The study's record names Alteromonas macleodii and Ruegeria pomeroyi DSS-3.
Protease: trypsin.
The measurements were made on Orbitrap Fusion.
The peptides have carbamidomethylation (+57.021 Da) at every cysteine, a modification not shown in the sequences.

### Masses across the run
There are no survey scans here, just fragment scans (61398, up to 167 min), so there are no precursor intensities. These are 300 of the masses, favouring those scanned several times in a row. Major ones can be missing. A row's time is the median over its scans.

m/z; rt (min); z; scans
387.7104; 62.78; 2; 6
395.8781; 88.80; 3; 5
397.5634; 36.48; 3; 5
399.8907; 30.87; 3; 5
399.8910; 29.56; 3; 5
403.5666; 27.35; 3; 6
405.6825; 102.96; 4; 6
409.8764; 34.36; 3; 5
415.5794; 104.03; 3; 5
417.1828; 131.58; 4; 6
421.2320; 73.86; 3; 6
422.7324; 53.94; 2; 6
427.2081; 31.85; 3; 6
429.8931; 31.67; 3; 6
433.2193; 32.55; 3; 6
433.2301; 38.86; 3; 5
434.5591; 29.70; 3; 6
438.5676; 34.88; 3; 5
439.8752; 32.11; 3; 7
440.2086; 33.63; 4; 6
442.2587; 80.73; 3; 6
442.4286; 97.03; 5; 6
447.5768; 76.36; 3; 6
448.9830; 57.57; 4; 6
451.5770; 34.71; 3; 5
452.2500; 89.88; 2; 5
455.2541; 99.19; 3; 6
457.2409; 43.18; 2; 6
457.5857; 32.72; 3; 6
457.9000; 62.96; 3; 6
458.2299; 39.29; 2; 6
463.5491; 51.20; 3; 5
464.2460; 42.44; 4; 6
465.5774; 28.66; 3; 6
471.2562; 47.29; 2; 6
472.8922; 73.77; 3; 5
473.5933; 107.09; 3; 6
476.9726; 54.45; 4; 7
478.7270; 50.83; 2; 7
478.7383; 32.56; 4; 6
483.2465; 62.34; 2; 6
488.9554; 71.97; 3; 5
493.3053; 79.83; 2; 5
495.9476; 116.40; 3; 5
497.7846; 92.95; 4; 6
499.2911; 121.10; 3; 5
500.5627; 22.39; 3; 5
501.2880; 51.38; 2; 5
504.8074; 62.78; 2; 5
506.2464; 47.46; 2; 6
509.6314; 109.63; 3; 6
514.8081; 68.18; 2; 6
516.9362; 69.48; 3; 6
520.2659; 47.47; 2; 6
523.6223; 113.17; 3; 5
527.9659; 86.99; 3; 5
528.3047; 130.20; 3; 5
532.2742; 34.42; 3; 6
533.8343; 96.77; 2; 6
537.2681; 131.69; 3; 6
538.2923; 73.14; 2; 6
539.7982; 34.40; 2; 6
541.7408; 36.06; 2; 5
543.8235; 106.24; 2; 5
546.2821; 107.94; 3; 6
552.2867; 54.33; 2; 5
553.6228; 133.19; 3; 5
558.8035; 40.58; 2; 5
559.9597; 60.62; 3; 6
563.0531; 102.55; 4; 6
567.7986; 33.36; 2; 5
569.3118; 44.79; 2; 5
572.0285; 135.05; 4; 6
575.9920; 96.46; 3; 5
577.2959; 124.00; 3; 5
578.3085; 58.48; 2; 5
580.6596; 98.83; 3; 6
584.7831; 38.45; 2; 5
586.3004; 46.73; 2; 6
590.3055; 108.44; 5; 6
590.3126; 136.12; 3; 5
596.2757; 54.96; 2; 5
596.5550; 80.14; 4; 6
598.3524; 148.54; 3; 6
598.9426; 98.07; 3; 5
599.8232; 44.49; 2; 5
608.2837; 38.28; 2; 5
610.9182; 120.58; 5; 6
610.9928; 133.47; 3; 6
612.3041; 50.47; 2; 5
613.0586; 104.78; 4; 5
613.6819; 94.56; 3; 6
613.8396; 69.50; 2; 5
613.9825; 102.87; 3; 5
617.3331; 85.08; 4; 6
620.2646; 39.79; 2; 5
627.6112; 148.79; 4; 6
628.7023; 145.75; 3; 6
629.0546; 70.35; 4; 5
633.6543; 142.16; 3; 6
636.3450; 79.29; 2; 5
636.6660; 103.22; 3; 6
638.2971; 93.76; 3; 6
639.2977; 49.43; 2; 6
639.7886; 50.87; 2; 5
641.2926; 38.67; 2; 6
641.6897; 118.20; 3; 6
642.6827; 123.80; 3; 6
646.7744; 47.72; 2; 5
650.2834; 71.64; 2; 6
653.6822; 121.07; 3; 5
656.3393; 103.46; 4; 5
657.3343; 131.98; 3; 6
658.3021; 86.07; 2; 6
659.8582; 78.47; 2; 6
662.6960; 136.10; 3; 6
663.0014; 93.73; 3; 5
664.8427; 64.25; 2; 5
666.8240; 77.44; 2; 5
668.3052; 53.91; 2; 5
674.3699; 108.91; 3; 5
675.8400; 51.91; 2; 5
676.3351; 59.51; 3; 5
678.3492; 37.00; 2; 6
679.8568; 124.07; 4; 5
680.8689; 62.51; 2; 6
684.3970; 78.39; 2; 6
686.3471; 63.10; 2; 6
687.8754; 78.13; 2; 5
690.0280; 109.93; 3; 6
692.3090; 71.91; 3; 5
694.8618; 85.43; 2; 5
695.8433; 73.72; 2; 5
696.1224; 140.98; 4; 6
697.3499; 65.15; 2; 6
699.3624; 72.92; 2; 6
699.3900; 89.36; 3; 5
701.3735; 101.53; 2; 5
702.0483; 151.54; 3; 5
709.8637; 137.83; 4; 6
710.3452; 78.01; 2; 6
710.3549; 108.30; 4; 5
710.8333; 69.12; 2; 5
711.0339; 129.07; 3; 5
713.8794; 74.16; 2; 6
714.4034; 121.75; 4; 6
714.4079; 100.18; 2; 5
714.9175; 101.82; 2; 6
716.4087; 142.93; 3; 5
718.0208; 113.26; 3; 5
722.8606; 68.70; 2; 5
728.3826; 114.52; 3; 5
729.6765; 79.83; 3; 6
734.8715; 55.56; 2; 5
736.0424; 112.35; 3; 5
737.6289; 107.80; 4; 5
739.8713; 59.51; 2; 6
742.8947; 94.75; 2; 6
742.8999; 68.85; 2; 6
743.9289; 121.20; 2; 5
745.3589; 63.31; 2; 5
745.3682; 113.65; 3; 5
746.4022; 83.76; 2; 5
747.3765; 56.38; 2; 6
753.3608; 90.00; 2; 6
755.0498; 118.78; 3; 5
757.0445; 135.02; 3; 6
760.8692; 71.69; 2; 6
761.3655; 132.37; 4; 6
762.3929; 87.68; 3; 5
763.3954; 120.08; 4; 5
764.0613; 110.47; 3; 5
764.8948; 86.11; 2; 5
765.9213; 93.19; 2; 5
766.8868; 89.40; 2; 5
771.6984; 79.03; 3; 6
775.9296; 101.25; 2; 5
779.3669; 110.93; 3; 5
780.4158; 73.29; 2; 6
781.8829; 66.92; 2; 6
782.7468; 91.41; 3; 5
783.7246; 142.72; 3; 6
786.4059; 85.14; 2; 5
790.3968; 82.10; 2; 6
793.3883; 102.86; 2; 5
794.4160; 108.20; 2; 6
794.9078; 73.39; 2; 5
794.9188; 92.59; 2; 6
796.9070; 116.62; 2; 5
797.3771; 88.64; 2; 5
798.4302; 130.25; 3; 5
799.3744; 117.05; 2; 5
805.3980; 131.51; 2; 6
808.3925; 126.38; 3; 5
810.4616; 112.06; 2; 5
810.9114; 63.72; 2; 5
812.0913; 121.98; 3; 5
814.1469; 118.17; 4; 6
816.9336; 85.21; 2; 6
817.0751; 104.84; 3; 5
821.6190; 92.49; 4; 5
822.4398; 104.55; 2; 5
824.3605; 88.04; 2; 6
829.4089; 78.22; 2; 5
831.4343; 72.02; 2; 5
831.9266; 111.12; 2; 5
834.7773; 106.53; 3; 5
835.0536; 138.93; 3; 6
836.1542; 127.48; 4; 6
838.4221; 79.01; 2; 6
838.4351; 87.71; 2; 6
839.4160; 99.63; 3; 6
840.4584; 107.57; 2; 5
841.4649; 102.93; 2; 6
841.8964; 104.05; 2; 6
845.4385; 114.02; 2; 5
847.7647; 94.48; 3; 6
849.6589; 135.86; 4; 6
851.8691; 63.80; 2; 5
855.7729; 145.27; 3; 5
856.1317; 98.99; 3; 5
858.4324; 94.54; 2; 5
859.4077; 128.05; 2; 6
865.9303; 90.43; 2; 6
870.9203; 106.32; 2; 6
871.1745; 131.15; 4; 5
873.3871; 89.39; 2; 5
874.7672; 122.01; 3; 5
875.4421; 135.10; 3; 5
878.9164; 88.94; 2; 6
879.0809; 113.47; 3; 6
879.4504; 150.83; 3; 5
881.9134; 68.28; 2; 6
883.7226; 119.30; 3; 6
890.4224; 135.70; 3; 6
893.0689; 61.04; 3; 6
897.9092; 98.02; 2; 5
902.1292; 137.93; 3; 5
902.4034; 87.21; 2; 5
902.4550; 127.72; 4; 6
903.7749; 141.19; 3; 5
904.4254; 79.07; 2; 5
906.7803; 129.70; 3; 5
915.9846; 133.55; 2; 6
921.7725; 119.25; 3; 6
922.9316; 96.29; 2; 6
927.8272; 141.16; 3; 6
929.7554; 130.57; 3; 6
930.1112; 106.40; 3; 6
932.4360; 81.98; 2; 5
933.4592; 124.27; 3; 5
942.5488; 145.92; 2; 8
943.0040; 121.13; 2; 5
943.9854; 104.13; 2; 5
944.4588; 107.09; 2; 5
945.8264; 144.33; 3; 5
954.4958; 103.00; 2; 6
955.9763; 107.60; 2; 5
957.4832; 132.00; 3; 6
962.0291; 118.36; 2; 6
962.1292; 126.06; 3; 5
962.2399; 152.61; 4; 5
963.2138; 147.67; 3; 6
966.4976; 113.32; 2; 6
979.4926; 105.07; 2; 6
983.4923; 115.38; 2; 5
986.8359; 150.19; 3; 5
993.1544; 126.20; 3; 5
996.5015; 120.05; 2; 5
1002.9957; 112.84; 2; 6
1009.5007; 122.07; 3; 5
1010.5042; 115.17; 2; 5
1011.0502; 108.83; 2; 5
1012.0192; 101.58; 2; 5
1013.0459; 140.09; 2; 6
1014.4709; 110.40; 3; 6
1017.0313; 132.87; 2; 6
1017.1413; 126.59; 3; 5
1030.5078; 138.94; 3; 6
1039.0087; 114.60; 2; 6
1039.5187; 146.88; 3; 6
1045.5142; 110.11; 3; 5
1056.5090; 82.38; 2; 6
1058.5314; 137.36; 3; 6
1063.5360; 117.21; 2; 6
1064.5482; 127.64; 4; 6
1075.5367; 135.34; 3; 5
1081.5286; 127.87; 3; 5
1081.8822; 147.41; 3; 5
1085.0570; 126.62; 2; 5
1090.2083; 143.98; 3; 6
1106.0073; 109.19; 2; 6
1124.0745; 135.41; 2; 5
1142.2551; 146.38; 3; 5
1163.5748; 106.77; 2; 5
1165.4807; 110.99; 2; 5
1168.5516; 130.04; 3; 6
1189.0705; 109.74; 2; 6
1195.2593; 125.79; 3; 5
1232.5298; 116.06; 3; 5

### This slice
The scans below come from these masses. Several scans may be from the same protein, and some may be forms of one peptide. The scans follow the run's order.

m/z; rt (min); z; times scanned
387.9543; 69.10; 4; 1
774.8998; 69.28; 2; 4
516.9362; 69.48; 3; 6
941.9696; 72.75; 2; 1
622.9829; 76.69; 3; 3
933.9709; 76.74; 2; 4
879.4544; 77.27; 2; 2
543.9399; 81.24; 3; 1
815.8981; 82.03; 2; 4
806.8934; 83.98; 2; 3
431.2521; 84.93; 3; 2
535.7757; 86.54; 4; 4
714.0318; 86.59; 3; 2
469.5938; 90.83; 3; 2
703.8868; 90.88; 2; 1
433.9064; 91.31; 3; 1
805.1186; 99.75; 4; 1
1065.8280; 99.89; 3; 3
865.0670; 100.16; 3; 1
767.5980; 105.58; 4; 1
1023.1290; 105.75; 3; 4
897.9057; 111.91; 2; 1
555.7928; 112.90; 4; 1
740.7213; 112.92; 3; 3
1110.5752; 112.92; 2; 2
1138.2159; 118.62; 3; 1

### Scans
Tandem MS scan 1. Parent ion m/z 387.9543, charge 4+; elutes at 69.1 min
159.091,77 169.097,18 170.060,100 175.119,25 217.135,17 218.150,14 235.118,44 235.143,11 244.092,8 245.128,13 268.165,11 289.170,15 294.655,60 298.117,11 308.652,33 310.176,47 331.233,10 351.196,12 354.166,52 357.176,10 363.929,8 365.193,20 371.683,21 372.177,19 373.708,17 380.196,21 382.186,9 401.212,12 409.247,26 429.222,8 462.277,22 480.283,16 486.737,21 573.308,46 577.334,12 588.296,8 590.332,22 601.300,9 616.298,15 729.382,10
Peak annotations: y2 +YK (310.176); y3 +V (409.247); y4 +A (480.283); y5 +P (577.334); y5 2+ (289.170); b2 +HP (235.118); b3 +H (372.177); b5 +PF (616.298); b5 2+ (308.652); b6 +L (729.382); b6 2+ (365.193); b7 2+ +Q (429.222); b8 2+ +D (486.737); b9 3+ +P (357.176); b3-H2O (354.166); internal PAV (268.165); internal HPF (382.186); internal PFLQD (601.300)
What it could be:
#1 HPHPFLQDPAVYK (confidence 99%)

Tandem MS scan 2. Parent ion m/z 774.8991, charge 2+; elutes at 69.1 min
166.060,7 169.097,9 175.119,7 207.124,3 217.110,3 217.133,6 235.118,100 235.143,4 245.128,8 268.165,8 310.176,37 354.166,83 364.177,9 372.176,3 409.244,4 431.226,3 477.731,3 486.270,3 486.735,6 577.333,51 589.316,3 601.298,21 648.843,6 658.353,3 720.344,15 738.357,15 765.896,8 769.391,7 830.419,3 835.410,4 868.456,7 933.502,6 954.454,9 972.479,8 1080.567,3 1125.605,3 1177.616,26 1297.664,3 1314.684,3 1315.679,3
The same neutral mass as scan 1, in a different charge state and at about the same time. The peaks in common include that scan's b2, b3, b8 2+, y2, y3 and y5.
Peak annotations: y2 +YK (310.176); y3 +V (409.244); y5 +PA (577.333); y8 +LQD (933.502); y9 +F (1080.567); y10 +P (1177.616); y10 2+ (589.316); y11 +H (1314.684); b2 +HP (235.118); b3 +H (372.176); b8 (972.479); b8 2+ (486.735); y11-NH3 (1297.664); y11-H2O 2+ (648.843); b2-H2O (217.110); b3-H2O (354.166); b8-H2O (954.454); b8-H2O 2+ (477.731); a2 (207.124); parent-H2O 2+ (765.896); internal PA (169.097); internal PF-CO (217.133); internal PF (245.128); internal PAV (268.165); internal PAVY (431.226); internal PFLQ (486.270); internal PFLQD (601.298); y11 isotope (1315.679)
What it could be:
#1 HPHPFLQDPAVYK (confidence 99%)

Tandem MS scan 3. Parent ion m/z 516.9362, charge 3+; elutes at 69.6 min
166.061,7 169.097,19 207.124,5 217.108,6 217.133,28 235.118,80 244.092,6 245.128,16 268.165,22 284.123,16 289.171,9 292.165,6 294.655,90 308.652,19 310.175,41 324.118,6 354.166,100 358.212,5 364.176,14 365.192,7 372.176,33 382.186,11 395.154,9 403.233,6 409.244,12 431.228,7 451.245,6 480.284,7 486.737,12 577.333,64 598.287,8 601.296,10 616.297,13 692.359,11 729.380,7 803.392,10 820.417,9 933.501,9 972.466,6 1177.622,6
Same neutral mass as scan 1, in a different charge state. Recurring here: scan 1's b6, b6 2+, b8 2+, y2, y3, y4, y5 and y5 2+.
Peak annotations: y2 +YK (310.175); y3 +V (409.244); y4 +A (480.284); y5 +P (577.333); y5 2+ (289.171); y6 +D (692.359); y7 +Q (820.417); y8 +L (933.501); y10 +PF (1177.622); b2 +HP (235.118); b3 +H (372.176); b5 +PF (616.297); b5 2+ (308.652); b6 +L (729.380); b6 2+ (365.192); b8 +QD (972.466); b8 2+ (486.737); y2-H2O (292.165); y7-NH3 (803.392); b2-H2O (217.108); b3-H2O (354.166); b5-H2O (598.287); a2 (207.124); internal PA (169.097); internal PF-CO (217.133); internal QD (244.092); internal PF (245.128); internal PAV (268.165); internal DPA (284.123); internal PFL (358.212); internal HPF (382.186); internal PAVY (431.228); internal PFLQD (601.296)
What it could be:
#1 HPHPFLQDPAVYK (confidence 99%)

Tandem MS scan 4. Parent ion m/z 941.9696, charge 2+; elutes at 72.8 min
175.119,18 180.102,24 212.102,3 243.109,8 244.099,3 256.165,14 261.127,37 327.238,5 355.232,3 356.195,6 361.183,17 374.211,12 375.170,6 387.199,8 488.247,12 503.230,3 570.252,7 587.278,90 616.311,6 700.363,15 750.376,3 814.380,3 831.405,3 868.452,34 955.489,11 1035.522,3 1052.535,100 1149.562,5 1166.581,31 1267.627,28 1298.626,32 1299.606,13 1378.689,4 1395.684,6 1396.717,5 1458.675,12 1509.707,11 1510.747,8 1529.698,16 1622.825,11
Peak annotations: y1 +R (175.119); y3 +GE (361.183); y5 +PE (587.278); y6 +L (700.363); y8 +PA (868.452); y9 +S (955.489); y10 +P (1052.535); y11 +N (1166.581); y12 +T (1267.627); y13 +Q (1395.684); y15 +LN (1622.825); b2 +IM[+15.9949] (261.127); b3 +L (374.211); b5 +NQ (616.311); b7 +TN (831.405); y5-NH3 (570.252); y11-NH3 (1149.562); b7-NH3 (814.380); internal NP (212.102); internal NQ (243.109); internal LNQ (356.195); internal M[+15.9949]LN (375.170); internal M[+15.9949]LNQ (503.230)
What it could be:
#1 IM[+15.9949]LNQTNPSPALPEGER (confidence 99%)

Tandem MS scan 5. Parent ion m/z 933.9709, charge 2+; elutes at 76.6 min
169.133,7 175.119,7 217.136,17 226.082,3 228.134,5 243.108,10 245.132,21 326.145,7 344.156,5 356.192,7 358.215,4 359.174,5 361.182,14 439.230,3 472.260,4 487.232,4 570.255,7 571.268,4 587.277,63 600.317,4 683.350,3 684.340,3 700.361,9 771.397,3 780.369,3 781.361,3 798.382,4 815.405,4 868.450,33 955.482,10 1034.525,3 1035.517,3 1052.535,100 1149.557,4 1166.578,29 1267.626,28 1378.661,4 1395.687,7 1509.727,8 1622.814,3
Compared with scan 4, the neutral mass is about 16.00 Da lighter. Recurring here: scan 4's y6, y8, y9, y10, y11, y12, y13 and y15. Shifted by that mass: scan 4's b2 to 245.132, b3 to 358.215, b5 to 600.317, b7 to 815.405.
Peak annotations: y1 +R (175.119); y3 +GE (361.182); y5 +PE (587.277); y6 +L (700.361); y7 +A (771.397); y8 +P (868.450); y9 +S (955.482); y10 +P (1052.535); y11 +N (1166.578); y12 +T (1267.626); y13 +Q (1395.687); y14 +N (1509.727); y15 +L (1622.814); b2 +IM (245.132); b3 +L (358.215); b4 +N (472.260); b5 +Q (600.317); b7 +TN (815.405); y3-NH3 (344.156); y5-NH3 (570.255); y10-H2O (1034.525); y10-NH3 (1035.517); y13-NH3 (1378.661); b6-H2O (683.350); b6-NH3 (684.340); b7-NH3 (798.382); a2 (217.136); internal LN (228.134); internal NQ (243.108); internal LNQ (356.192); internal MLN (359.174); internal MLNQ (487.232)
What it could be:
#1 IMLNQTNPSPALPEGER (confidence 99%)

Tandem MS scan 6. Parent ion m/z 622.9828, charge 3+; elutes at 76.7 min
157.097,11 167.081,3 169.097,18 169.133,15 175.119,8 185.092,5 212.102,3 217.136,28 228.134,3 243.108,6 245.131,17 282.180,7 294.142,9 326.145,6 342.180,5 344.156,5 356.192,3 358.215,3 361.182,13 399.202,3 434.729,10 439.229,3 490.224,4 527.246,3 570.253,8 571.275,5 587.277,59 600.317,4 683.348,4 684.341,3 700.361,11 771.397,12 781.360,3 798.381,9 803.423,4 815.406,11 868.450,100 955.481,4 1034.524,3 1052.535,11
Same neutral mass as scan 5, at another charge and at about the same time. The peaks in common include scan 5's y1, y3, y5, y6, y7, y8, y9 and y10.
Peak annotations: y1 +R (175.119); y3 +GE (361.182); y4 +E (490.224); y5 +P (587.277); y5 2+ (294.142); y6 +L (700.361); y7 +A (771.397); y8 +P (868.450); y8 2+ (434.729); y9 +S (955.481); y10 +P (1052.535); b2 +IM (245.131); b3 +L (358.215); b5 +NQ (600.317); b7 +TN (815.406); y3-NH3 (344.156); y5-NH3 (570.253); y10-H2O (1034.524); b6-H2O (683.348); b6-NH3 (684.341); b7-NH3 (798.381); a2 (217.136); internal PS-CO (157.097); internal PS-H2O (167.081); internal PA (169.097); internal PS (185.092); internal NP (212.102); internal LN (228.134); internal NQ (243.108); internal PAL (282.180); internal LNQ (356.192)
What it could be:
#1 IMLNQTNPSPALPEGER (confidence 99%)

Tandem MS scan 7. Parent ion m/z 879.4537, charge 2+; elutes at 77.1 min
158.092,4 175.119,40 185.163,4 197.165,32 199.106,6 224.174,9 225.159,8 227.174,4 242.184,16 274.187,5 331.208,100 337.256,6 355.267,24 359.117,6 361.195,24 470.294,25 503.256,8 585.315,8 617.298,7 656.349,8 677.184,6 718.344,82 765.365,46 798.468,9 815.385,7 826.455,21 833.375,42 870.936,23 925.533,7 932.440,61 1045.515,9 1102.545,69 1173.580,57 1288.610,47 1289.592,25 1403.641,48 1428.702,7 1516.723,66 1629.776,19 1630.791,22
Peak annotations: y1 +R (175.119); y2 +V (274.187); y3 +G (331.208); y5 +GD (503.256); y6 +N (617.298); y7 +T (718.344); y8 +D (833.375); y9 +V (932.440); y10 +I (1045.515); y11 +G (1102.545); y12 +A (1173.580); y13 +D (1288.610); y14 +D (1403.641); y15 +L (1516.723); y16 +L (1629.776); b2 +KL (242.184); b3 +L (355.267); b4 +D (470.294); b5 +D (585.315); b6 +A (656.349); b8 +GI (826.455); b9 +V (925.533); y1-NH3 (158.092); b2-H2O (224.174); b2-NH3 (225.159); b3-H2O (337.256); a8 (798.468); parent-NH3 2+ (870.936); internal LL (227.174); internal DDAG (359.117); y16 isotope (1630.791)
What it could be:
#1 KLLDDAGIVDTNGDGVR (confidence 99%)

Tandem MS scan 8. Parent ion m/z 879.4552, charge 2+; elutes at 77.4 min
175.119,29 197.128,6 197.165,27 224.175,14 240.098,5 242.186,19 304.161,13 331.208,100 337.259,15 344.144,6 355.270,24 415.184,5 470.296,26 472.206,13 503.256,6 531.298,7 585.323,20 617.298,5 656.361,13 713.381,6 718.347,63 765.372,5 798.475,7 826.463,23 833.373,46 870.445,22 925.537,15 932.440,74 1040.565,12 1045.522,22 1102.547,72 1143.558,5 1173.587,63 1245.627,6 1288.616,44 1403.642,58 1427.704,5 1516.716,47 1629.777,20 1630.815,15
Same precursor as scan 7 and at about the same time. Shared peaks include that scan's y8, y9, y10, y11, y12, y13, y14 and y15.
Peak annotations: y1 +R (175.119); y3 +GV (331.208); y5 +GD (503.256); y6 +N (617.298); y7 +T (718.347); y8 +D (833.373); y9 +V (932.440); y10 +I (1045.522); y11 +G (1102.547); y12 +A (1173.587); y13 +D (1288.616); y14 +D (1403.642); y15 +L (1516.716); b2 +KL (242.186); b3 +L (355.270); b4 +D (470.296); b5 +D (585.323); b6 +A (656.361); b7 +G (713.381); b8 +I (826.463); b9 +V (925.537); b10 +D (1040.565); b14 (1427.704); b2-H2O (224.175); b3-H2O (337.259); a8 (798.475); parent-H2O 2+ (870.445); internal LDD (344.144); internal LDDA (415.184)
What it could be:
#1 KLLDDAGIVDTNGDGVR (confidence 99%)

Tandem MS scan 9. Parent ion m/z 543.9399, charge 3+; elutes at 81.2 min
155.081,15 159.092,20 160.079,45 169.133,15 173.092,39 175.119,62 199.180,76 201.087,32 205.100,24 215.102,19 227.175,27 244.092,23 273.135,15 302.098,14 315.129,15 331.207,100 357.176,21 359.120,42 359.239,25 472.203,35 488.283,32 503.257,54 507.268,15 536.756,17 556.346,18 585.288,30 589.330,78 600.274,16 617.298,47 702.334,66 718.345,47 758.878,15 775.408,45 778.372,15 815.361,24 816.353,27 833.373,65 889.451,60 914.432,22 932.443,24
Relative to scan 7, this peptide measures about 128.09 Da lighter. The peaks in common include that scan's y1, y3, y5, y6, y7, y8 and y9. Shifted by that mass: scan 7's b3 to 227.175 (b2 here).
Peak annotations: y1 +R (175.119); y3 +GV (331.207); y5 +GD (503.257); y6 +N (617.298); y7 +T (718.345); y8 +D (833.373); y9 +V (932.443); b2 +LL (227.175); b6 (585.288); y6-NH3 (600.274); y8-H2O (815.361); y8-NH3 (816.353); y9-H2O (914.432); a2 (199.180); internal VD (215.102); internal DAG (244.092); internal DDA (302.098); internal DAGI (357.176); internal DDAG (359.120)
What it could be:
#1 LLDDAGIVDTNGDGVR (confidence 99%)

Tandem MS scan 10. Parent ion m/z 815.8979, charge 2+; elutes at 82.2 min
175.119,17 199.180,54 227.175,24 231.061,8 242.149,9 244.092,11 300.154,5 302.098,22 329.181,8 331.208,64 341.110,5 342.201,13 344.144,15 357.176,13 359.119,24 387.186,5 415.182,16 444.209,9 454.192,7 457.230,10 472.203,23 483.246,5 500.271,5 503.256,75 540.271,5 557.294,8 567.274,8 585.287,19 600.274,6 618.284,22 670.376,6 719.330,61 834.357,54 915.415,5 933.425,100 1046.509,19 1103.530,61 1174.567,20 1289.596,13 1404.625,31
Relative to scan 9, the neutral mass is about 0.98 Da heavier. Shared peaks include scan 9's b2, b6, y1, y3 and y5. Shifted by that mass: that scan's y6 to 618.284, y7 to 719.330, y8 to 834.357, y9 to 933.425.
Peak annotations: y1 +R (175.119); y3 +GV (331.208); y5 +GD (503.256); y6 +N[+0.9840] (618.284); y7 +T (719.330); y8 +D (834.357); y9 +V (933.425); y10 +I (1046.509); y11 +G (1103.530); y12 +A (1174.567); y13 +D (1289.596); y14 +D (1404.625); b2 +LL (227.175); b3 +D (342.201); b4 +D (457.230); b6 +AG (585.287); y6-H2O (600.274); y9-H2O (915.415); b6-H2O (567.274); a2 (199.180); a6 (557.294); internal DD (231.061); internal AGI (242.149); internal DAG (244.092); internal DDA (302.098); internal LDD (344.144); internal DAGI (357.176); internal DDAG (359.119); internal LDDA (415.182)
What it could be:
#1 LLDDAGIVDTN[+0.9840]GDGVR (confidence 99%)

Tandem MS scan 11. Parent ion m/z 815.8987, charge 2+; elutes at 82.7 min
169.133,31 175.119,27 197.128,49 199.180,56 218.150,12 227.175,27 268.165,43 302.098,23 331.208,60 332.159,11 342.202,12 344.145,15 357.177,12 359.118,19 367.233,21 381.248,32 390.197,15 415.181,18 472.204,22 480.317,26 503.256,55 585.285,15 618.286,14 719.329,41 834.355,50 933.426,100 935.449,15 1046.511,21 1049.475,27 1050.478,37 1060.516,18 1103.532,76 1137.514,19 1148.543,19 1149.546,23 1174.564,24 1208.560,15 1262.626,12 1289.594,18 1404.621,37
Same precursor as scan 10. Recurring here: scan 10's y7, y8, y9, y10, y11, y12, y13 and y14.
Peak annotations: y1 +R (175.119); y3 +GV (331.208); y5 +GD (503.256); y6 +N[+0.9840] (618.286); y7 +T (719.329); y8 +D (834.355); y9 +V (933.426); y10 +I (1046.511); y11 +G (1103.532); y12 +A (1174.564); y13 +D (1289.594); y14 +D (1404.621); b2 +LL (227.175); b3 +D (342.202); b6 +DAG (585.285); a2 (199.180); internal DDA (302.098); internal LDD (344.145); internal DAGI (357.177); internal DDAG (359.118); internal LDDA (415.181)
What it could be:
#1 LLDDAGIVDTN[+0.9840]GDGVR (confidence 99%)

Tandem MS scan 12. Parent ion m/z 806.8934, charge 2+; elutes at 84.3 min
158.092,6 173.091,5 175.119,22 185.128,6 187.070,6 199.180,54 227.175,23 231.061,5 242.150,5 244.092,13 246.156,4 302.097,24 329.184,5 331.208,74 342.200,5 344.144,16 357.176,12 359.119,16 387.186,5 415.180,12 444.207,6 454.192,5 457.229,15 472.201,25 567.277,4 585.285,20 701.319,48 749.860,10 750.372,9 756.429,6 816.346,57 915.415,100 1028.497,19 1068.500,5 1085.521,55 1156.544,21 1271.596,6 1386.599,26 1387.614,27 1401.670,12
Compared with scan 9, the neutral mass is about 17.03 Da lighter. Shared peaks include scan 9's b2, b6, y1 and y3. Moved by the same mass: that scan's y7 to 701.319, y8 to 816.346, y9 to 915.415.
Peak annotations: y1 +R (175.119); y3 +GV (331.208); y7 (701.319); y8 +D (816.346); y9 +V (915.415); y10 +I (1028.497); y11 +G (1085.521); y12 +A (1156.544); y13 +D (1271.596); y14 +D (1386.599); b2 +LL (227.175); b3 +D (342.200); b4 +D (457.229); b6 +AG (585.285); y1-NH3 (158.092); y11-NH3 (1068.500); b6-H2O (567.277); a2 (199.180); internal DA (187.070); internal DD (231.061); internal AGI (242.150); internal DAG (244.092); internal DDA (302.097); internal LDD (344.144); internal DAGI (357.176); internal DDAG (359.119); internal LDDA (415.180); y14 isotope (1387.614)
What it could be:
#1 LLDDAGIVDTN[-17.0265]GDGVR (confidence 70%)
#2 none of these (confidence 30%)

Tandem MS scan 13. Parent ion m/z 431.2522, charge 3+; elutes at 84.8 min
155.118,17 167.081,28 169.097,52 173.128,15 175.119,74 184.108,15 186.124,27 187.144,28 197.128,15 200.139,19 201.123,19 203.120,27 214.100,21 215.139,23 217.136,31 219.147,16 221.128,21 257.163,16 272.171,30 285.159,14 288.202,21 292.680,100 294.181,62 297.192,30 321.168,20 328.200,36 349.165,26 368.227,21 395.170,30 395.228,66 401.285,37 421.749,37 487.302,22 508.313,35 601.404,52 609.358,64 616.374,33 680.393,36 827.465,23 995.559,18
Peak annotations: y2 +FK (294.181); y3 +T (395.228); y4 +L (508.313); y5 +T (609.358); y6 +A (680.393); y7 +F (827.465); y9 +PA (995.559); b2 +PA (169.097); b3 +K (297.192); internal AKPA (368.227)
What it could be:
#1 PAKPAFATLTFK (confidence 99%)

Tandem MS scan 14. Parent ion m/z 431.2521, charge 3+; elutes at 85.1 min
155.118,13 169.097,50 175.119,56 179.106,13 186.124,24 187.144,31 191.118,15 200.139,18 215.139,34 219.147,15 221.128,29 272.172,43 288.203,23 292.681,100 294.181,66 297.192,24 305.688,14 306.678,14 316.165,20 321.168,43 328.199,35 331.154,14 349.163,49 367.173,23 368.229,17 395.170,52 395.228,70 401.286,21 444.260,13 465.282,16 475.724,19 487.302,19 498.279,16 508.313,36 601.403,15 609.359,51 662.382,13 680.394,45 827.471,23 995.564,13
Same precursor as scan 13 and at about the same time. The peaks in common include scan 13's b3, y2, y3, y4, y5, y6, y7 and y9.
Peak annotations: y2 +FK (294.181); y3 +T (395.228); y4 +L (508.313); y5 +T (609.359); y6 +A (680.394); y7 +F (827.471); y9 +PA (995.564); y9 2+ (498.279); b2 +PA (169.097); b3 +K (297.192); b5 +PA (465.282); b6 2+ +F (306.678); y6-H2O (662.382); internal PAF (316.165); internal AKPA (368.229); internal KPAF (444.260)
What it could be:
#1 PAKPAFATLTFK (confidence 99%)

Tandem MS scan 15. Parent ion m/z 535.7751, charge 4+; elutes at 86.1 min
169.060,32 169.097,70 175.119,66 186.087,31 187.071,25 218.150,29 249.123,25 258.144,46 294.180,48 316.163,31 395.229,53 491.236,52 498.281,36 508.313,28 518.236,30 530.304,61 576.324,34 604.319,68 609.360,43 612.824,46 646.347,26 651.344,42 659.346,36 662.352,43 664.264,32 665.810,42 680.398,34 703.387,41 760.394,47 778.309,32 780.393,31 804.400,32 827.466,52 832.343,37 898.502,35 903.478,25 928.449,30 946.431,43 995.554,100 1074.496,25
Relative to scan 13, the neutral mass is about 848.34 Da heavier. The peaks in common include that scan's y2, y3, y4, y5, y6, y7 and y9.
Peak annotations: y2 +FK (294.180); y3 +T (395.229); y4 +L (508.313); y5 +T (609.360); y6 +A (680.398); y7 +F (827.466); y8 +A (898.502); y9 +P (995.554); y9 2+ (498.281); b2 +AN (186.087); b2-NH3 (169.060); internal PAF (316.163)
What it could be:
#1 ANDNYRDPAKPAFATLTFK (confidence 99%)

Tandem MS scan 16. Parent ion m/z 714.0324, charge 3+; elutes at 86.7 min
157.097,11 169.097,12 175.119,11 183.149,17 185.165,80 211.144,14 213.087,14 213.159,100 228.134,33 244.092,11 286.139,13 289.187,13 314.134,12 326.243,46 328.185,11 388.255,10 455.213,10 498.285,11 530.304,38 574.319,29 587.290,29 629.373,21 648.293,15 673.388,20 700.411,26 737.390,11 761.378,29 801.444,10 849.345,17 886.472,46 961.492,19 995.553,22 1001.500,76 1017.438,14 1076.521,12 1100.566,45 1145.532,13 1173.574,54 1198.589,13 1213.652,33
Relative to scan 13, the neutral mass is about 848.34 Da heavier. Shared peaks include that scan's y9. Shifted by that mass: that scan's b2 to 1017.438 (b9 here), b3 to 1145.532 (b10 here).
Peak annotations: y9 (995.553); y9 2+ (498.285); b7 (849.345); b9 +PA (1017.438); b10 +K (1145.532)
What it could be:
#1 ANDNYRDPAKPAFATLTFK (confidence 60%)
#2 none of these (confidence 40%)
Probably mixed in: VILVDGEAVGAINR, 2+, precursor 713.41. Ions: y1 (175.119); b2 (213.159); b3 (326.243); y5 (530.304); y6 (629.373); y7 (700.411); y9 (886.472); y10 (1001.500); y11 (1100.566); y12 (1213.652)

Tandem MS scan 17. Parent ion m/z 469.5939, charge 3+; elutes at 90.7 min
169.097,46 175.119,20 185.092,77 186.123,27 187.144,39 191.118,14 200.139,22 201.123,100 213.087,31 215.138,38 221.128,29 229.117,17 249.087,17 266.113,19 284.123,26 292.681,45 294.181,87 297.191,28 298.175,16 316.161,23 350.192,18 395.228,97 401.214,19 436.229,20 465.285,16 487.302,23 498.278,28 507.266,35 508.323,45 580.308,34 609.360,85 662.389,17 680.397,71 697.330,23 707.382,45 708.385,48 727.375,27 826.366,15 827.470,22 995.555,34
Relative to scan 13, the neutral mass is about 115.03 Da heavier. Recurring here: scan 13's y2, y3, y5, y6, y7 and y9. Shifted by that mass: that scan's b2 to 284.123 (b3 here).
Peak annotations: y2 +FK (294.181); y3 +T (395.228); y5 +TL (609.360); y6 +A (680.397); y7 +F (827.470); y9 +PA (995.555); y9 2+ (498.278); b2 +DP (213.087); b3 +A (284.123); b6 +KPA (580.308); b7 +F (727.375); y6-H2O (662.389); b3-H2O (266.113); a2 (185.092); internal PA (169.097); internal TL-CO (187.144); internal AK (200.139); internal TL (215.138); internal PAK (297.191); internal PAKPA (465.285)
What it could be:
#1 DPAKPAFATLTFK (confidence 99%)

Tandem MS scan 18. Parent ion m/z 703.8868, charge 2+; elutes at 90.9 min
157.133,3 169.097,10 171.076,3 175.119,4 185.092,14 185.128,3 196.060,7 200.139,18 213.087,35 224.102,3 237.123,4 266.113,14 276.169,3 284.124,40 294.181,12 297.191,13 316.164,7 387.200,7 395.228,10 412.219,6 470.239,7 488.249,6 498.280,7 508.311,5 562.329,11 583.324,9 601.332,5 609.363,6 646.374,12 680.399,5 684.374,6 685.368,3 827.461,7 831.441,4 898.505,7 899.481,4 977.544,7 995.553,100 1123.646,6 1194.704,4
Same neutral mass as scan 17, in a different charge state and at about the same time. Shared peaks include scan 17's b3, y2, y3, y5, y6, y7, y9 and y9 2+.
Peak annotations: y2 +FK (294.181); y3 +T (395.228); y4 +L (508.311); y5 +T (609.363); y6 +A (680.399); y7 +F (827.461); y8 +A (898.505); y9 +P (995.553); y9 2+ (498.280); y10 +K (1123.646); y10 2+ (562.329); y12 2+ +PA (646.374); b2 +DP (213.087); b3 +A (284.124); b4 +K (412.219); y2-H2O (276.169); y9-H2O (977.544); b3-H2O (266.113); a2 (185.092); internal PA (169.097); internal AK (200.139); internal PAK (297.191); internal PAF (316.164); internal PAFA (387.200); internal PAFAT (488.249); internal PAFATL (601.332)
What it could be:
#1 DPAKPAFATLTFK (confidence 99%)

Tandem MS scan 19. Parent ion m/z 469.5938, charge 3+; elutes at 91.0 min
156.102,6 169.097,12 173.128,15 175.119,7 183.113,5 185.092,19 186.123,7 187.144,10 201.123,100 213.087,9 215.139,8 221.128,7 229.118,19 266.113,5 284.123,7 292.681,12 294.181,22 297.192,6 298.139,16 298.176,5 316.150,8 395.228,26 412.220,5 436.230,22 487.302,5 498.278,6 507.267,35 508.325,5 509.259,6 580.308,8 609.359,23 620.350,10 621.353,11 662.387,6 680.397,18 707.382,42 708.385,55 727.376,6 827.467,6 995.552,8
Same precursor as scan 17 and at about the same time. Shared peaks include scan 17's b7, y2, y3, y5, y6, y7, y9 and y9 2+.
Peak annotations: y2 +FK (294.181); y3 +T (395.228); y5 +TL (609.359); y6 +A (680.397); y7 +F (827.467); y9 +PA (995.552); y9 2+ (498.278); b2 +DP (213.087); b3 +A (284.123); b4 +K (412.220); b6 +PA (580.308); b7 +F (727.376); y6-H2O (662.387); b3-H2O (266.113); a2 (185.092); internal PAK (297.192)
What it could be:
#1 DPAKPAFATLTFK (confidence 99%)
Probably mixed in: DISLAGFGR, 2+, precursor 468.25. Ions: y1 (175.119); b2 (229.118); b3 (316.150); y4 (436.230); y5 (507.267); y6 (620.350); y7 (707.382)

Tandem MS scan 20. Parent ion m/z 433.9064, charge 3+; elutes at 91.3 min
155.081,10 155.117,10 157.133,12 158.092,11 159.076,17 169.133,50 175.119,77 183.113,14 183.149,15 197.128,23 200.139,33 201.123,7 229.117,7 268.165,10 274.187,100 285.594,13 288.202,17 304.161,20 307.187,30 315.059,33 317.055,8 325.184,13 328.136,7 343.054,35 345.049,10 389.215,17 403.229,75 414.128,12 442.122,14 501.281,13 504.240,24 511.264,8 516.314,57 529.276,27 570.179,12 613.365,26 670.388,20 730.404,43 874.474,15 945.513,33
Peak annotations: y1 +R (175.119); y2 +E (304.161); y3 +V (403.229); y4 +L (516.314); y5 +P (613.365); y5 2+ (307.187); y6 +G (670.388); y8 +GF (874.474); y9 +A (945.513); b2 +GT (159.076); y1-NH3 (158.092); internal PVA (268.165); internal PVAG (325.184); internal PVAGFG (529.276)
What it could be:
#1 GTPVAGFGPLVER (confidence 99%)

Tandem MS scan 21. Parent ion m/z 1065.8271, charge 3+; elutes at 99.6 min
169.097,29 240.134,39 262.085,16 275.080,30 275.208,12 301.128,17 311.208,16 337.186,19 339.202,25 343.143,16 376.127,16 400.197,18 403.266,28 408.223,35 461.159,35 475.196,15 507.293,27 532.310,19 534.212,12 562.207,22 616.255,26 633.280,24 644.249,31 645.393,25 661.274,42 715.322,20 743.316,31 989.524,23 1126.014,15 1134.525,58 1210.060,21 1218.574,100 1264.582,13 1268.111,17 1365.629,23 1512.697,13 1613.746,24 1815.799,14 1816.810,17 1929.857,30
Peak annotations: y2 +KK (275.208); y4 +GA (403.266); y5 +E (532.310); y6 +I (645.393); y9 +TQD (989.524); y11 +CD (1264.582); y12 +T (1365.629); y13 +F (1512.697); y14 +T (1613.746); y16 +SD (1815.799); y17 +N (1929.857); y21 2+ (1134.525); y23 2+ +PA (1218.574); y24 2+ +V (1268.111); b4 (475.196); b5 +W (661.274); y21-NH3 2+ (1126.014); y23-NH3 2+ (1210.060); b3-H2O (343.143); b5-NH3 (644.249); b6-NH3 (743.316); a5 (633.280); internal PA (169.097); internal APA (240.134); internal TC (262.085); internal CN (275.080); internal NW (301.128); internal PAPA (337.186); internal PAAV (339.202); internal TCN (376.127); internal NWV (400.197); internal PAPAA (408.223); internal CNW (461.159); internal PAPAAV (507.293); internal TCNW (562.207); y16 isotope (1816.810)
What it could be:
#1 VTCNWVPAPAAVNSDTFTCDTQDIEGAKK (confidence 99%)

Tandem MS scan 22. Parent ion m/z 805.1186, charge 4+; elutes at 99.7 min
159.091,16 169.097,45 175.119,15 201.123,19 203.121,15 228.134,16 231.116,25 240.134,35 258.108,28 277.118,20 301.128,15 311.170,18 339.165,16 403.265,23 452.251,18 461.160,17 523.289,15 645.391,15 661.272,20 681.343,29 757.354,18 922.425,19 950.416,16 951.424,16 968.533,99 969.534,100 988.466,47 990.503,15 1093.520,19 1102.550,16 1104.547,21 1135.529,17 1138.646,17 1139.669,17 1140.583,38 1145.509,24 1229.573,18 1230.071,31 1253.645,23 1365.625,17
Peak annotations: y4 (403.265); y6 +IE (645.391); y10 (1104.547); y12 +TC (1365.625); y21 2+ (1145.509); b2 +VT (201.123); b5 +CNW (661.272); imm. W (159.091)
What it could be:
#1 VTCNWVPAPAAVNSDTFTCDTQDIEGAKK + a sodium ion in place of a proton (+21.982 Da) (site open) (confidence 40%)
#2 none of these (confidence 60%)

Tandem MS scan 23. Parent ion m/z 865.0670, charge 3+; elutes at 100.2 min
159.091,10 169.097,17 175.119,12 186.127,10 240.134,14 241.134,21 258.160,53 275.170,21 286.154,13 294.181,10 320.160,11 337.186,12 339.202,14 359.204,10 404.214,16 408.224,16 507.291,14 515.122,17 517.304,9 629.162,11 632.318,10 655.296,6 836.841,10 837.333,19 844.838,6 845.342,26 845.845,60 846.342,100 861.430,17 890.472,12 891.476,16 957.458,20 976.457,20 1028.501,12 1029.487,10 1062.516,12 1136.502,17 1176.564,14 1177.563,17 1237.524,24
Peak annotations: y3 +GAK (275.170); y4 +E (404.214); y5 +I (517.304); y6 +D (632.318); y8 +TQ (861.430); y9 +D (976.457); y10 +C (1136.502); y11 +T (1237.524); b2 +WV (286.154); a2 (258.160); internal APA (240.134); internal PAPA (337.186); internal PAAV (339.202); internal PAPAA (408.224); internal PAPAAV (507.291); imm. W (159.091)
What it could be:
#1 WVPAPAAVNSDTFTCDTQDIEGAK (confidence 90%)

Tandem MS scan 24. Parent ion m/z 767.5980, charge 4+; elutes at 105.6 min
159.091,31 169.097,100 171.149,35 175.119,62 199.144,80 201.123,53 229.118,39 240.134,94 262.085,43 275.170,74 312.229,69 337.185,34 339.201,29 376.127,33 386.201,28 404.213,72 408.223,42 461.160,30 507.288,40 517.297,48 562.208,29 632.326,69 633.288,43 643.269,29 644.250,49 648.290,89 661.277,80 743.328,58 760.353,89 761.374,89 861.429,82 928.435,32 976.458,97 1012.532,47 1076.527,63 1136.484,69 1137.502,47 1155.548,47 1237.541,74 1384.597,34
Compared with scan 21, the neutral mass is about 128.10 Da lighter. Recurring here: that scan's b5. Shifted by that mass: scan 21's y4 to 275.170 (y3 here), y5 to 404.213 (y4 here), y6 to 517.297 (y5 here), y9 to 861.429 (y8 here), y11 to 1136.484 (y10 here).
Peak annotations: y3 +GAK (275.170); y4 +E (404.213); y5 +I (517.297); y6 +D (632.326); y8 +TQ (861.429); y9 +D (976.458); y10 +C (1136.484); y11 +T (1237.541); y12 +F (1384.597); y13 2+ +T (743.328); b2 +VT (201.123); b5 +CNW (661.277); b6 +V (760.353); b8 +PA (928.435); y4-H2O (386.201); b5-H2O (643.269); b5-NH3 (644.250); internal PA (169.097); internal DI (229.118); internal APA (240.134); internal TC (262.085); internal PAPA (337.185); internal PAAV (339.201); internal TCN (376.127); internal PAPAA (408.223); internal CNW (461.160); internal PAPAAV (507.288); internal TCNW (562.208); imm. W (159.091)
What it could be:
#1 VTCNWVPAPAAVNSDTFTCDTQDIEGAK (confidence 99%)

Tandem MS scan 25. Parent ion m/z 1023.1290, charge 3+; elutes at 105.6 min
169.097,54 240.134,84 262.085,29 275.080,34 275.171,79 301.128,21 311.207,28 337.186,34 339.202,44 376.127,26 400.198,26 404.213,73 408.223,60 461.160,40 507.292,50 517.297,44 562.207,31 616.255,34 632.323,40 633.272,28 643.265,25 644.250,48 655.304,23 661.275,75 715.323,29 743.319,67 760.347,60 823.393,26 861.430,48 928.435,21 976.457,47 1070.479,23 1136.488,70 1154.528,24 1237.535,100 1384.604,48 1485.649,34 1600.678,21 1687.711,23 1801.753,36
Same neutral mass as scan 24, at another charge and at about the same time. The peaks in common include scan 24's y4, y5, y6, y8, y9, y10, y11 and y12.
Peak annotations: y3 +GAK (275.171); y4 +E (404.213); y5 +I (517.297); y6 +D (632.323); y8 +TQ (861.430); y9 +D (976.457); y10 +C (1136.488); y11 +T (1237.535); y12 +F (1384.604); y13 +T (1485.649); y14 +D (1600.678); y15 +S (1687.711); y16 +N (1801.753); y20 2+ (1070.479); y22 2+ +PA (1154.528); b5 (661.275); b6 +V (760.347); b8 +PA (928.435); b5-H2O (643.265); b5-NH3 (644.250); internal PA (169.097); internal APA (240.134); internal TC (262.085); internal CN (275.080); internal NW (301.128); internal PAPA (337.186); internal PAAV (339.202); internal TCN (376.127); internal NWV (400.198); internal PAPAA (408.223); internal CNW (461.160); internal PAPAAV (507.292); internal TCNW (562.207)
What it could be:
#1 VTCNWVPAPAAVNSDTFTCDTQDIEGAK (confidence 99%)

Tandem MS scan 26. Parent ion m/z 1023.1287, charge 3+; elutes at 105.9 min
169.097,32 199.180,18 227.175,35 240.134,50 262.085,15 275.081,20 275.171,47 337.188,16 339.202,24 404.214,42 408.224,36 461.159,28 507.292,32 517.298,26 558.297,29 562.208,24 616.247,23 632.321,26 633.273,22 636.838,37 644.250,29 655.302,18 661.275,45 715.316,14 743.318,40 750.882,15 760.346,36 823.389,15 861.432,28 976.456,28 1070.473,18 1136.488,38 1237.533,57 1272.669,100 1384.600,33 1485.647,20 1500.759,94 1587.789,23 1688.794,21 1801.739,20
The same precursor as scan 25 and at about the same time. Shared peaks include that scan's y8, y9, y10, y11, y12, y13, y16 and y20 2+.
Peak annotations: y3 +GAK (275.171); y4 +E (404.214); y5 +I (517.298); y6 +D (632.321); y8 +TQ (861.432); y9 +D (976.456); y10 +C (1136.488); y11 +T (1237.533); y12 +F (1384.600); y13 +T (1485.647); y16 +NSD (1801.739); y20 2+ (1070.473); b5 (661.275); b6 +V (760.346); b5-NH3 (644.250); internal PA (169.097); internal APA (240.134); internal TC (262.085); internal CN (275.081); internal PAPA (337.188); internal PAAV (339.202); internal PAPAA (408.224); internal CNW (461.159); internal PAPAAV (507.292); internal TCNW (562.208)
What it could be:
#1 VTCNWVPAPAAVNSDTFTCDTQDIEGAK (confidence 99%)
Probably mixed in: LLMTSPMPQYNLVGTGAPR, 2+, precursor 1023.53. Ions: b2 (227.175); y6 (558.297); y12 (1272.669); y14 (1500.759); y15 (1587.789)

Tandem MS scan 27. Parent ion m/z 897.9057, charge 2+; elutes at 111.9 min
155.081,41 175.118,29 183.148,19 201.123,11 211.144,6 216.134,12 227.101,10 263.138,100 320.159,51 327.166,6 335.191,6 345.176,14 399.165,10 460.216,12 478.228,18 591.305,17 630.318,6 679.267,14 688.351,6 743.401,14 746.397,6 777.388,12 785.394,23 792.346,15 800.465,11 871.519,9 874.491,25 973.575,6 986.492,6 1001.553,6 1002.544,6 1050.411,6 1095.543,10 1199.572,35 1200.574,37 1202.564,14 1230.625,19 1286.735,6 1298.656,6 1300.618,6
Peak annotations: y2 +PF (263.138); y3 +G (320.159); y5 +GT (478.228); y6 +I (591.305); b9 (1050.411); y5-H2O (460.216)
What it could be:
#1 APECTTENFGPIGTGPF (confidence 90%)

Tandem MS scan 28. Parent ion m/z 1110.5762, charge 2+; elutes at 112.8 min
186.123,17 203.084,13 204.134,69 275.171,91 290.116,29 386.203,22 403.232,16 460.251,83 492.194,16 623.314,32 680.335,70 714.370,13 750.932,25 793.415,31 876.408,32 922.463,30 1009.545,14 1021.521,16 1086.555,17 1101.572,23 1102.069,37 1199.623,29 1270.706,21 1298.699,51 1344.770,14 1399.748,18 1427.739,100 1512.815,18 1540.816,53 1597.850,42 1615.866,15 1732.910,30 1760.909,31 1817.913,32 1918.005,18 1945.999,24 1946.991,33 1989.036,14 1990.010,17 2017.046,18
Peak annotations: y2 +GK (204.134); y3 +A (275.171); y4 +Q (403.232); y5 +G (460.251); y6 +Y (623.314); y7 +G (680.335); y8 +I (793.415); y9 +E (922.463); y10 +V (1021.521); y13 +PLL (1344.770); y14 2+ +R (750.932); y15 +D (1615.866); y19 2+ (1009.545); b2 +AM (203.084); b3 +S (290.116); b5 +MA (492.194); b8 +IDR (876.408); b10 +PL (1086.555); b11 +L (1199.623); b12 +V (1298.699); b13 +E (1427.739); b13 2+ (714.370); b14 +I (1540.816); b15 +G (1597.850); b16 +Y (1760.909); b17 +G (1817.913); b18 +Q (1945.999); b19 +A (2017.046); y2-H2O (186.123); y4-NH3 (386.203); a12 (1270.706); a13 (1399.748); a16 (1732.910); a19 (1989.036); parent-H2O 2+ (1101.572); parent-NH3 2+ (1102.069); b18 isotope (1946.991)
What it could be:
#1 AMSMAIDRPLLVEIGYGQAGK (confidence 99%)

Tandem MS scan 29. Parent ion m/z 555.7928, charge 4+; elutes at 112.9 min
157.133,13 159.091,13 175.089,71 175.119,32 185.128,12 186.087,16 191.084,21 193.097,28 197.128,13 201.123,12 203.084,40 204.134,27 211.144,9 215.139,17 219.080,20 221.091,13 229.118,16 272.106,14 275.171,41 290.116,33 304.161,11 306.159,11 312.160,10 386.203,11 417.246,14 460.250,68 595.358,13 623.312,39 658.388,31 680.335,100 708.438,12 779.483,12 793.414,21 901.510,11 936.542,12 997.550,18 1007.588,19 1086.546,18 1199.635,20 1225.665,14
Same neutral mass as scan 28, in a different charge state and at about the same time. Shared peaks include scan 28's b10, b11, y2, y3, y5, y6, y7 and y8.
Peak annotations: y2 +GK (204.134); y3 +A (275.171); y5 +GQ (460.250); y6 +Y (623.312); y6 2+ (312.160); y7 +G (680.335); y8 +I (793.414); b2 +AM (203.084); b3 +S (290.116); b10 (1086.546); b11 +L (1199.635); y4-NH3 (386.203); b3-H2O (272.106); a2 (175.089); internal AI-CO (157.133); internal AI (185.128); internal GQ (186.087); internal MS-CO (191.084); internal GY-CO (193.097); internal ID-CO (201.123); internal PL (211.144); internal MS (219.080); internal GY (221.091); internal ID (229.118)
What it could be:
#1 AMSMAIDRPLLVEIGYGQAGK (confidence 99%)

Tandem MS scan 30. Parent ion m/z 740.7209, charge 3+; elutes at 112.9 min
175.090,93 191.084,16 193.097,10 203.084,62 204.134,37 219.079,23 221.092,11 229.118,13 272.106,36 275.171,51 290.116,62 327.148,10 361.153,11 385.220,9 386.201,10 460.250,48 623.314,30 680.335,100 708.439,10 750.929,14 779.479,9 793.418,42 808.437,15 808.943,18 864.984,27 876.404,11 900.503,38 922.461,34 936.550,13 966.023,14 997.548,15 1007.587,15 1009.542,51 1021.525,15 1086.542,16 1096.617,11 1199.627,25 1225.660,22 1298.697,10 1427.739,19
Same neutral mass as scan 29, at another charge and at about the same time. The peaks in common include scan 29's b10, b11, y2, y3, y5, y6, y7 and y8.
Peak annotations: y2 +GK (204.134); y3 +A (275.171); y5 +GQ (460.250); y6 +Y (623.314); y7 +G (680.335); y8 +I (793.418); y9 +E (922.461); y10 +V (1021.525); y14 2+ (750.929); y15 2+ +D (808.437); y16 2+ +I (864.984); y17 2+ +A (900.503); y18 2+ +M (966.023); y19 2+ +S (1009.542); b2 +AM (203.084); b3 +S (290.116); b8 (876.404); b10 +PL (1086.542); b11 +L (1199.627); b12 +V (1298.697); b13 +E (1427.739); y4-H2O (385.220); y4-NH3 (386.201); b3-H2O (272.106); a2 (175.090); internal MS-CO (191.084); internal GY-CO (193.097); internal MS (219.079); internal GY (221.092); internal ID (229.118); y15 2+ isotope (808.943)
What it could be:
#1 AMSMAIDRPLLVEIGYGQAGK (confidence 99%)

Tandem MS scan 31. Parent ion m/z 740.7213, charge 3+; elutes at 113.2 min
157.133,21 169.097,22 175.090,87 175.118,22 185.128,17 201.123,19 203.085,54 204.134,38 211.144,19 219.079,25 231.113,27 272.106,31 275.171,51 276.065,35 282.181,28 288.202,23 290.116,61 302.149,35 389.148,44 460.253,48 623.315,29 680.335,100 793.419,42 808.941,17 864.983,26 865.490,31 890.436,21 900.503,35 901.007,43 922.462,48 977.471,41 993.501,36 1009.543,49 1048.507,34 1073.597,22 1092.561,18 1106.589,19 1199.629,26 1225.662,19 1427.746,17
The same neutral mass as scan 29, at another charge and at about the same time. Recurring here: scan 29's b3, b11, y2, y3, y5, y6, y7 and y8.
Peak annotations: y2 +GK (204.134); y3 +A (275.171); y5 +GQ (460.253); y6 +Y (623.315); y7 +G (680.335); y8 +I (793.419); y9 +E (922.462); y16 2+ (864.983); y17 2+ +A (900.503); y19 2+ +SM (1009.543); b2 +AM (203.085); b3 +S (290.116); b11 (1199.629); b13 +VE (1427.746); b3-H2O (272.106); a2 (175.090); internal AI-CO (157.133); internal AI (185.128); internal PL (211.144); internal MS (219.079); y16 2+ isotope (865.490); y17 2+ isotope (901.007)
What it could be:
#1 AMSMAIDRPLLVEIGYGQAGK (confidence 99%)

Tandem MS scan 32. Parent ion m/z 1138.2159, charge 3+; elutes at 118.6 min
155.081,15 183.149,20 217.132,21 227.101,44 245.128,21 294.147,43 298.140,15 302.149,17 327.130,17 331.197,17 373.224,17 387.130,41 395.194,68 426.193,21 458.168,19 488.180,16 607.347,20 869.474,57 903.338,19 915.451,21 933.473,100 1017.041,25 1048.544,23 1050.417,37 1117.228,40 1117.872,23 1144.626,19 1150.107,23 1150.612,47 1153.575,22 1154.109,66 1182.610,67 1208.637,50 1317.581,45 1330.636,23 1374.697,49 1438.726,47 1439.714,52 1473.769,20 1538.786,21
Peak annotations: y2 +M[+15.9949]K (294.147); y3 +T (395.194); y5 +VI (607.347); y8 +PND (933.473); y10 +FK (1208.637); y12 +TE (1438.726); y19 2+ (1048.544); b3 +APE (298.140); b4 +C (458.168); b8 (903.338); b9 +F (1050.417); b12 +GPI (1317.581); y3-CH4SO (331.197); y8-CH4SO (869.474); y8-H2O (915.451); internal FGP (302.149); internal PND (327.130); internal FKP (373.224); internal PEC (387.130); internal PECT (488.180)
What it could be:
#1 APECTTENFGPIGTGPFVVTEFKPNDVITM[+15.9949]K (confidence 90%)

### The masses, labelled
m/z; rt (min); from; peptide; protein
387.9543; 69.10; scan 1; HPHPFLQDPAVYK; Peptide/opine/nickel uptake family ABC transporter, periplasmic substrate-binding protein (Q5LPN4)
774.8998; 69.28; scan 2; HPHPFLQDPAVYK; Peptide/opine/nickel uptake family ABC transporter, periplasmic substrate-binding protein (Q5LPN4)
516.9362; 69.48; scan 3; HPHPFLQDPAVYK; Peptide/opine/nickel uptake family ABC transporter, periplasmic substrate-binding protein (Q5LPN4)
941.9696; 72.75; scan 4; IM[+15.9949]LNQTNPSPALPEGER; Peptide/opine/nickel uptake family ABC transporter, periplasmic substrate-binding protein (Q5LPN4)
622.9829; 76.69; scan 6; IMLNQTNPSPALPEGER; Peptide/opine/nickel uptake family ABC transporter, periplasmic substrate-binding protein (Q5LPN4)
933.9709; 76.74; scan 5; IMLNQTNPSPALPEGER; Peptide/opine/nickel uptake family ABC transporter, periplasmic substrate-binding protein (Q5LPN4)
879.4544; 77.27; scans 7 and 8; KLLDDAGIVDTNGDGVR; Peptide/opine/nickel uptake family ABC transporter, periplasmic substrate-binding protein (Q5LPN4)
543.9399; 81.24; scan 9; LLDDAGIVDTNGDGVR; Peptide/opine/nickel uptake family ABC transporter, periplasmic substrate-binding protein (Q5LPN4)
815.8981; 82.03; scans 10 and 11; LLDDAGIVDTN[+0.9840]GDGVR; Peptide/opine/nickel uptake family ABC transporter, periplasmic substrate-binding protein (Q5LPN4)
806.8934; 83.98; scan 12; LLDDAGIVDTN[-17.0265]GDGVR (uncertain); Peptide/opine/nickel uptake family ABC transporter, periplasmic substrate-binding protein (Q5LPN4), if the peptide is right
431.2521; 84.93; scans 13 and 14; PAKPAFATLTFK; Peptide/opine/nickel uptake family ABC transporter, periplasmic substrate-binding protein (Q5LPN4)
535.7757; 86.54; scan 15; ANDNYRDPAKPAFATLTFK; Peptide/opine/nickel uptake family ABC transporter, periplasmic substrate-binding protein (Q5LPN4)
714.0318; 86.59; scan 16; ANDNYRDPAKPAFATLTFK (uncertain); Peptide/opine/nickel uptake family ABC transporter, periplasmic substrate-binding protein (Q5LPN4), if the peptide is right
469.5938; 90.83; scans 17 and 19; DPAKPAFATLTFK; Peptide/opine/nickel uptake family ABC transporter, periplasmic substrate-binding protein (Q5LPN4)
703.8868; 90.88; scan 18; DPAKPAFATLTFK; Peptide/opine/nickel uptake family ABC transporter, periplasmic substrate-binding protein (Q5LPN4)
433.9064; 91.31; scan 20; GTPVAGFGPLVER; Peptide/opine/nickel uptake family ABC transporter, periplasmic substrate-binding protein (Q5LPN4)
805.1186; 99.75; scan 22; VTCNWVPAPAAVNSDTFTCDTQDIEGAKK, carrying a sodium ion in place of a proton (+21.982 Da) at an undetermined site (only a guess); Peptide/opine/nickel uptake family ABC transporter, periplasmic substrate-binding protein (Q5LPN4), if the peptide is right
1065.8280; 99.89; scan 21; VTCNWVPAPAAVNSDTFTCDTQDIEGAKK; Peptide/opine/nickel uptake family ABC transporter, periplasmic substrate-binding protein (Q5LPN4)
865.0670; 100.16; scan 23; WVPAPAAVNSDTFTCDTQDIEGAK; Peptide/opine/nickel uptake family ABC transporter, periplasmic substrate-binding protein (Q5LPN4)
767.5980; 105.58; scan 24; VTCNWVPAPAAVNSDTFTCDTQDIEGAK; Peptide/opine/nickel uptake family ABC transporter, periplasmic substrate-binding protein (Q5LPN4)
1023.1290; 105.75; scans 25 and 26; VTCNWVPAPAAVNSDTFTCDTQDIEGAK; Peptide/opine/nickel uptake family ABC transporter, periplasmic substrate-binding protein (Q5LPN4)
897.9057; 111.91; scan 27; APECTTENFGPIGTGPF; Peptide/opine/nickel uptake family ABC transporter, periplasmic substrate-binding protein (Q5LPN4)
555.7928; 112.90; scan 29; AMSMAIDRPLLVEIGYGQAGK; Peptide/opine/nickel uptake family ABC transporter, periplasmic substrate-binding protein (Q5LPN4)
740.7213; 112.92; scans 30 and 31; AMSMAIDRPLLVEIGYGQAGK; Peptide/opine/nickel uptake family ABC transporter, periplasmic substrate-binding protein (Q5LPN4)
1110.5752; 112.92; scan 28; AMSMAIDRPLLVEIGYGQAGK; Peptide/opine/nickel uptake family ABC transporter, periplasmic substrate-binding protein (Q5LPN4)
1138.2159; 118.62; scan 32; APECTTENFGPIGTGPFVVTEFKPNDVITM[+15.9949]K; Peptide/opine/nickel uptake family ABC transporter, periplasmic substrate-binding protein (Q5LPN4)

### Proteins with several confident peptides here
- Scans 1, 2, 3, 4, 5, 6, 7, 8, 9, 10, 11, 13, 14, 15, 17, 18, 19, 20, 21, 23, 24, 25, 26, 27, 28, 29, 30, 31 and 32: 14 peptides of Peptide/opine/nickel uptake family ABC transporter, periplasmic substrate-binding protein (SPO2814, Q5LPN4). These scans cover residues 192-241, 281-310 and 315-393 of its 573 residues. Scans 12, 16 and 22 may belong here too.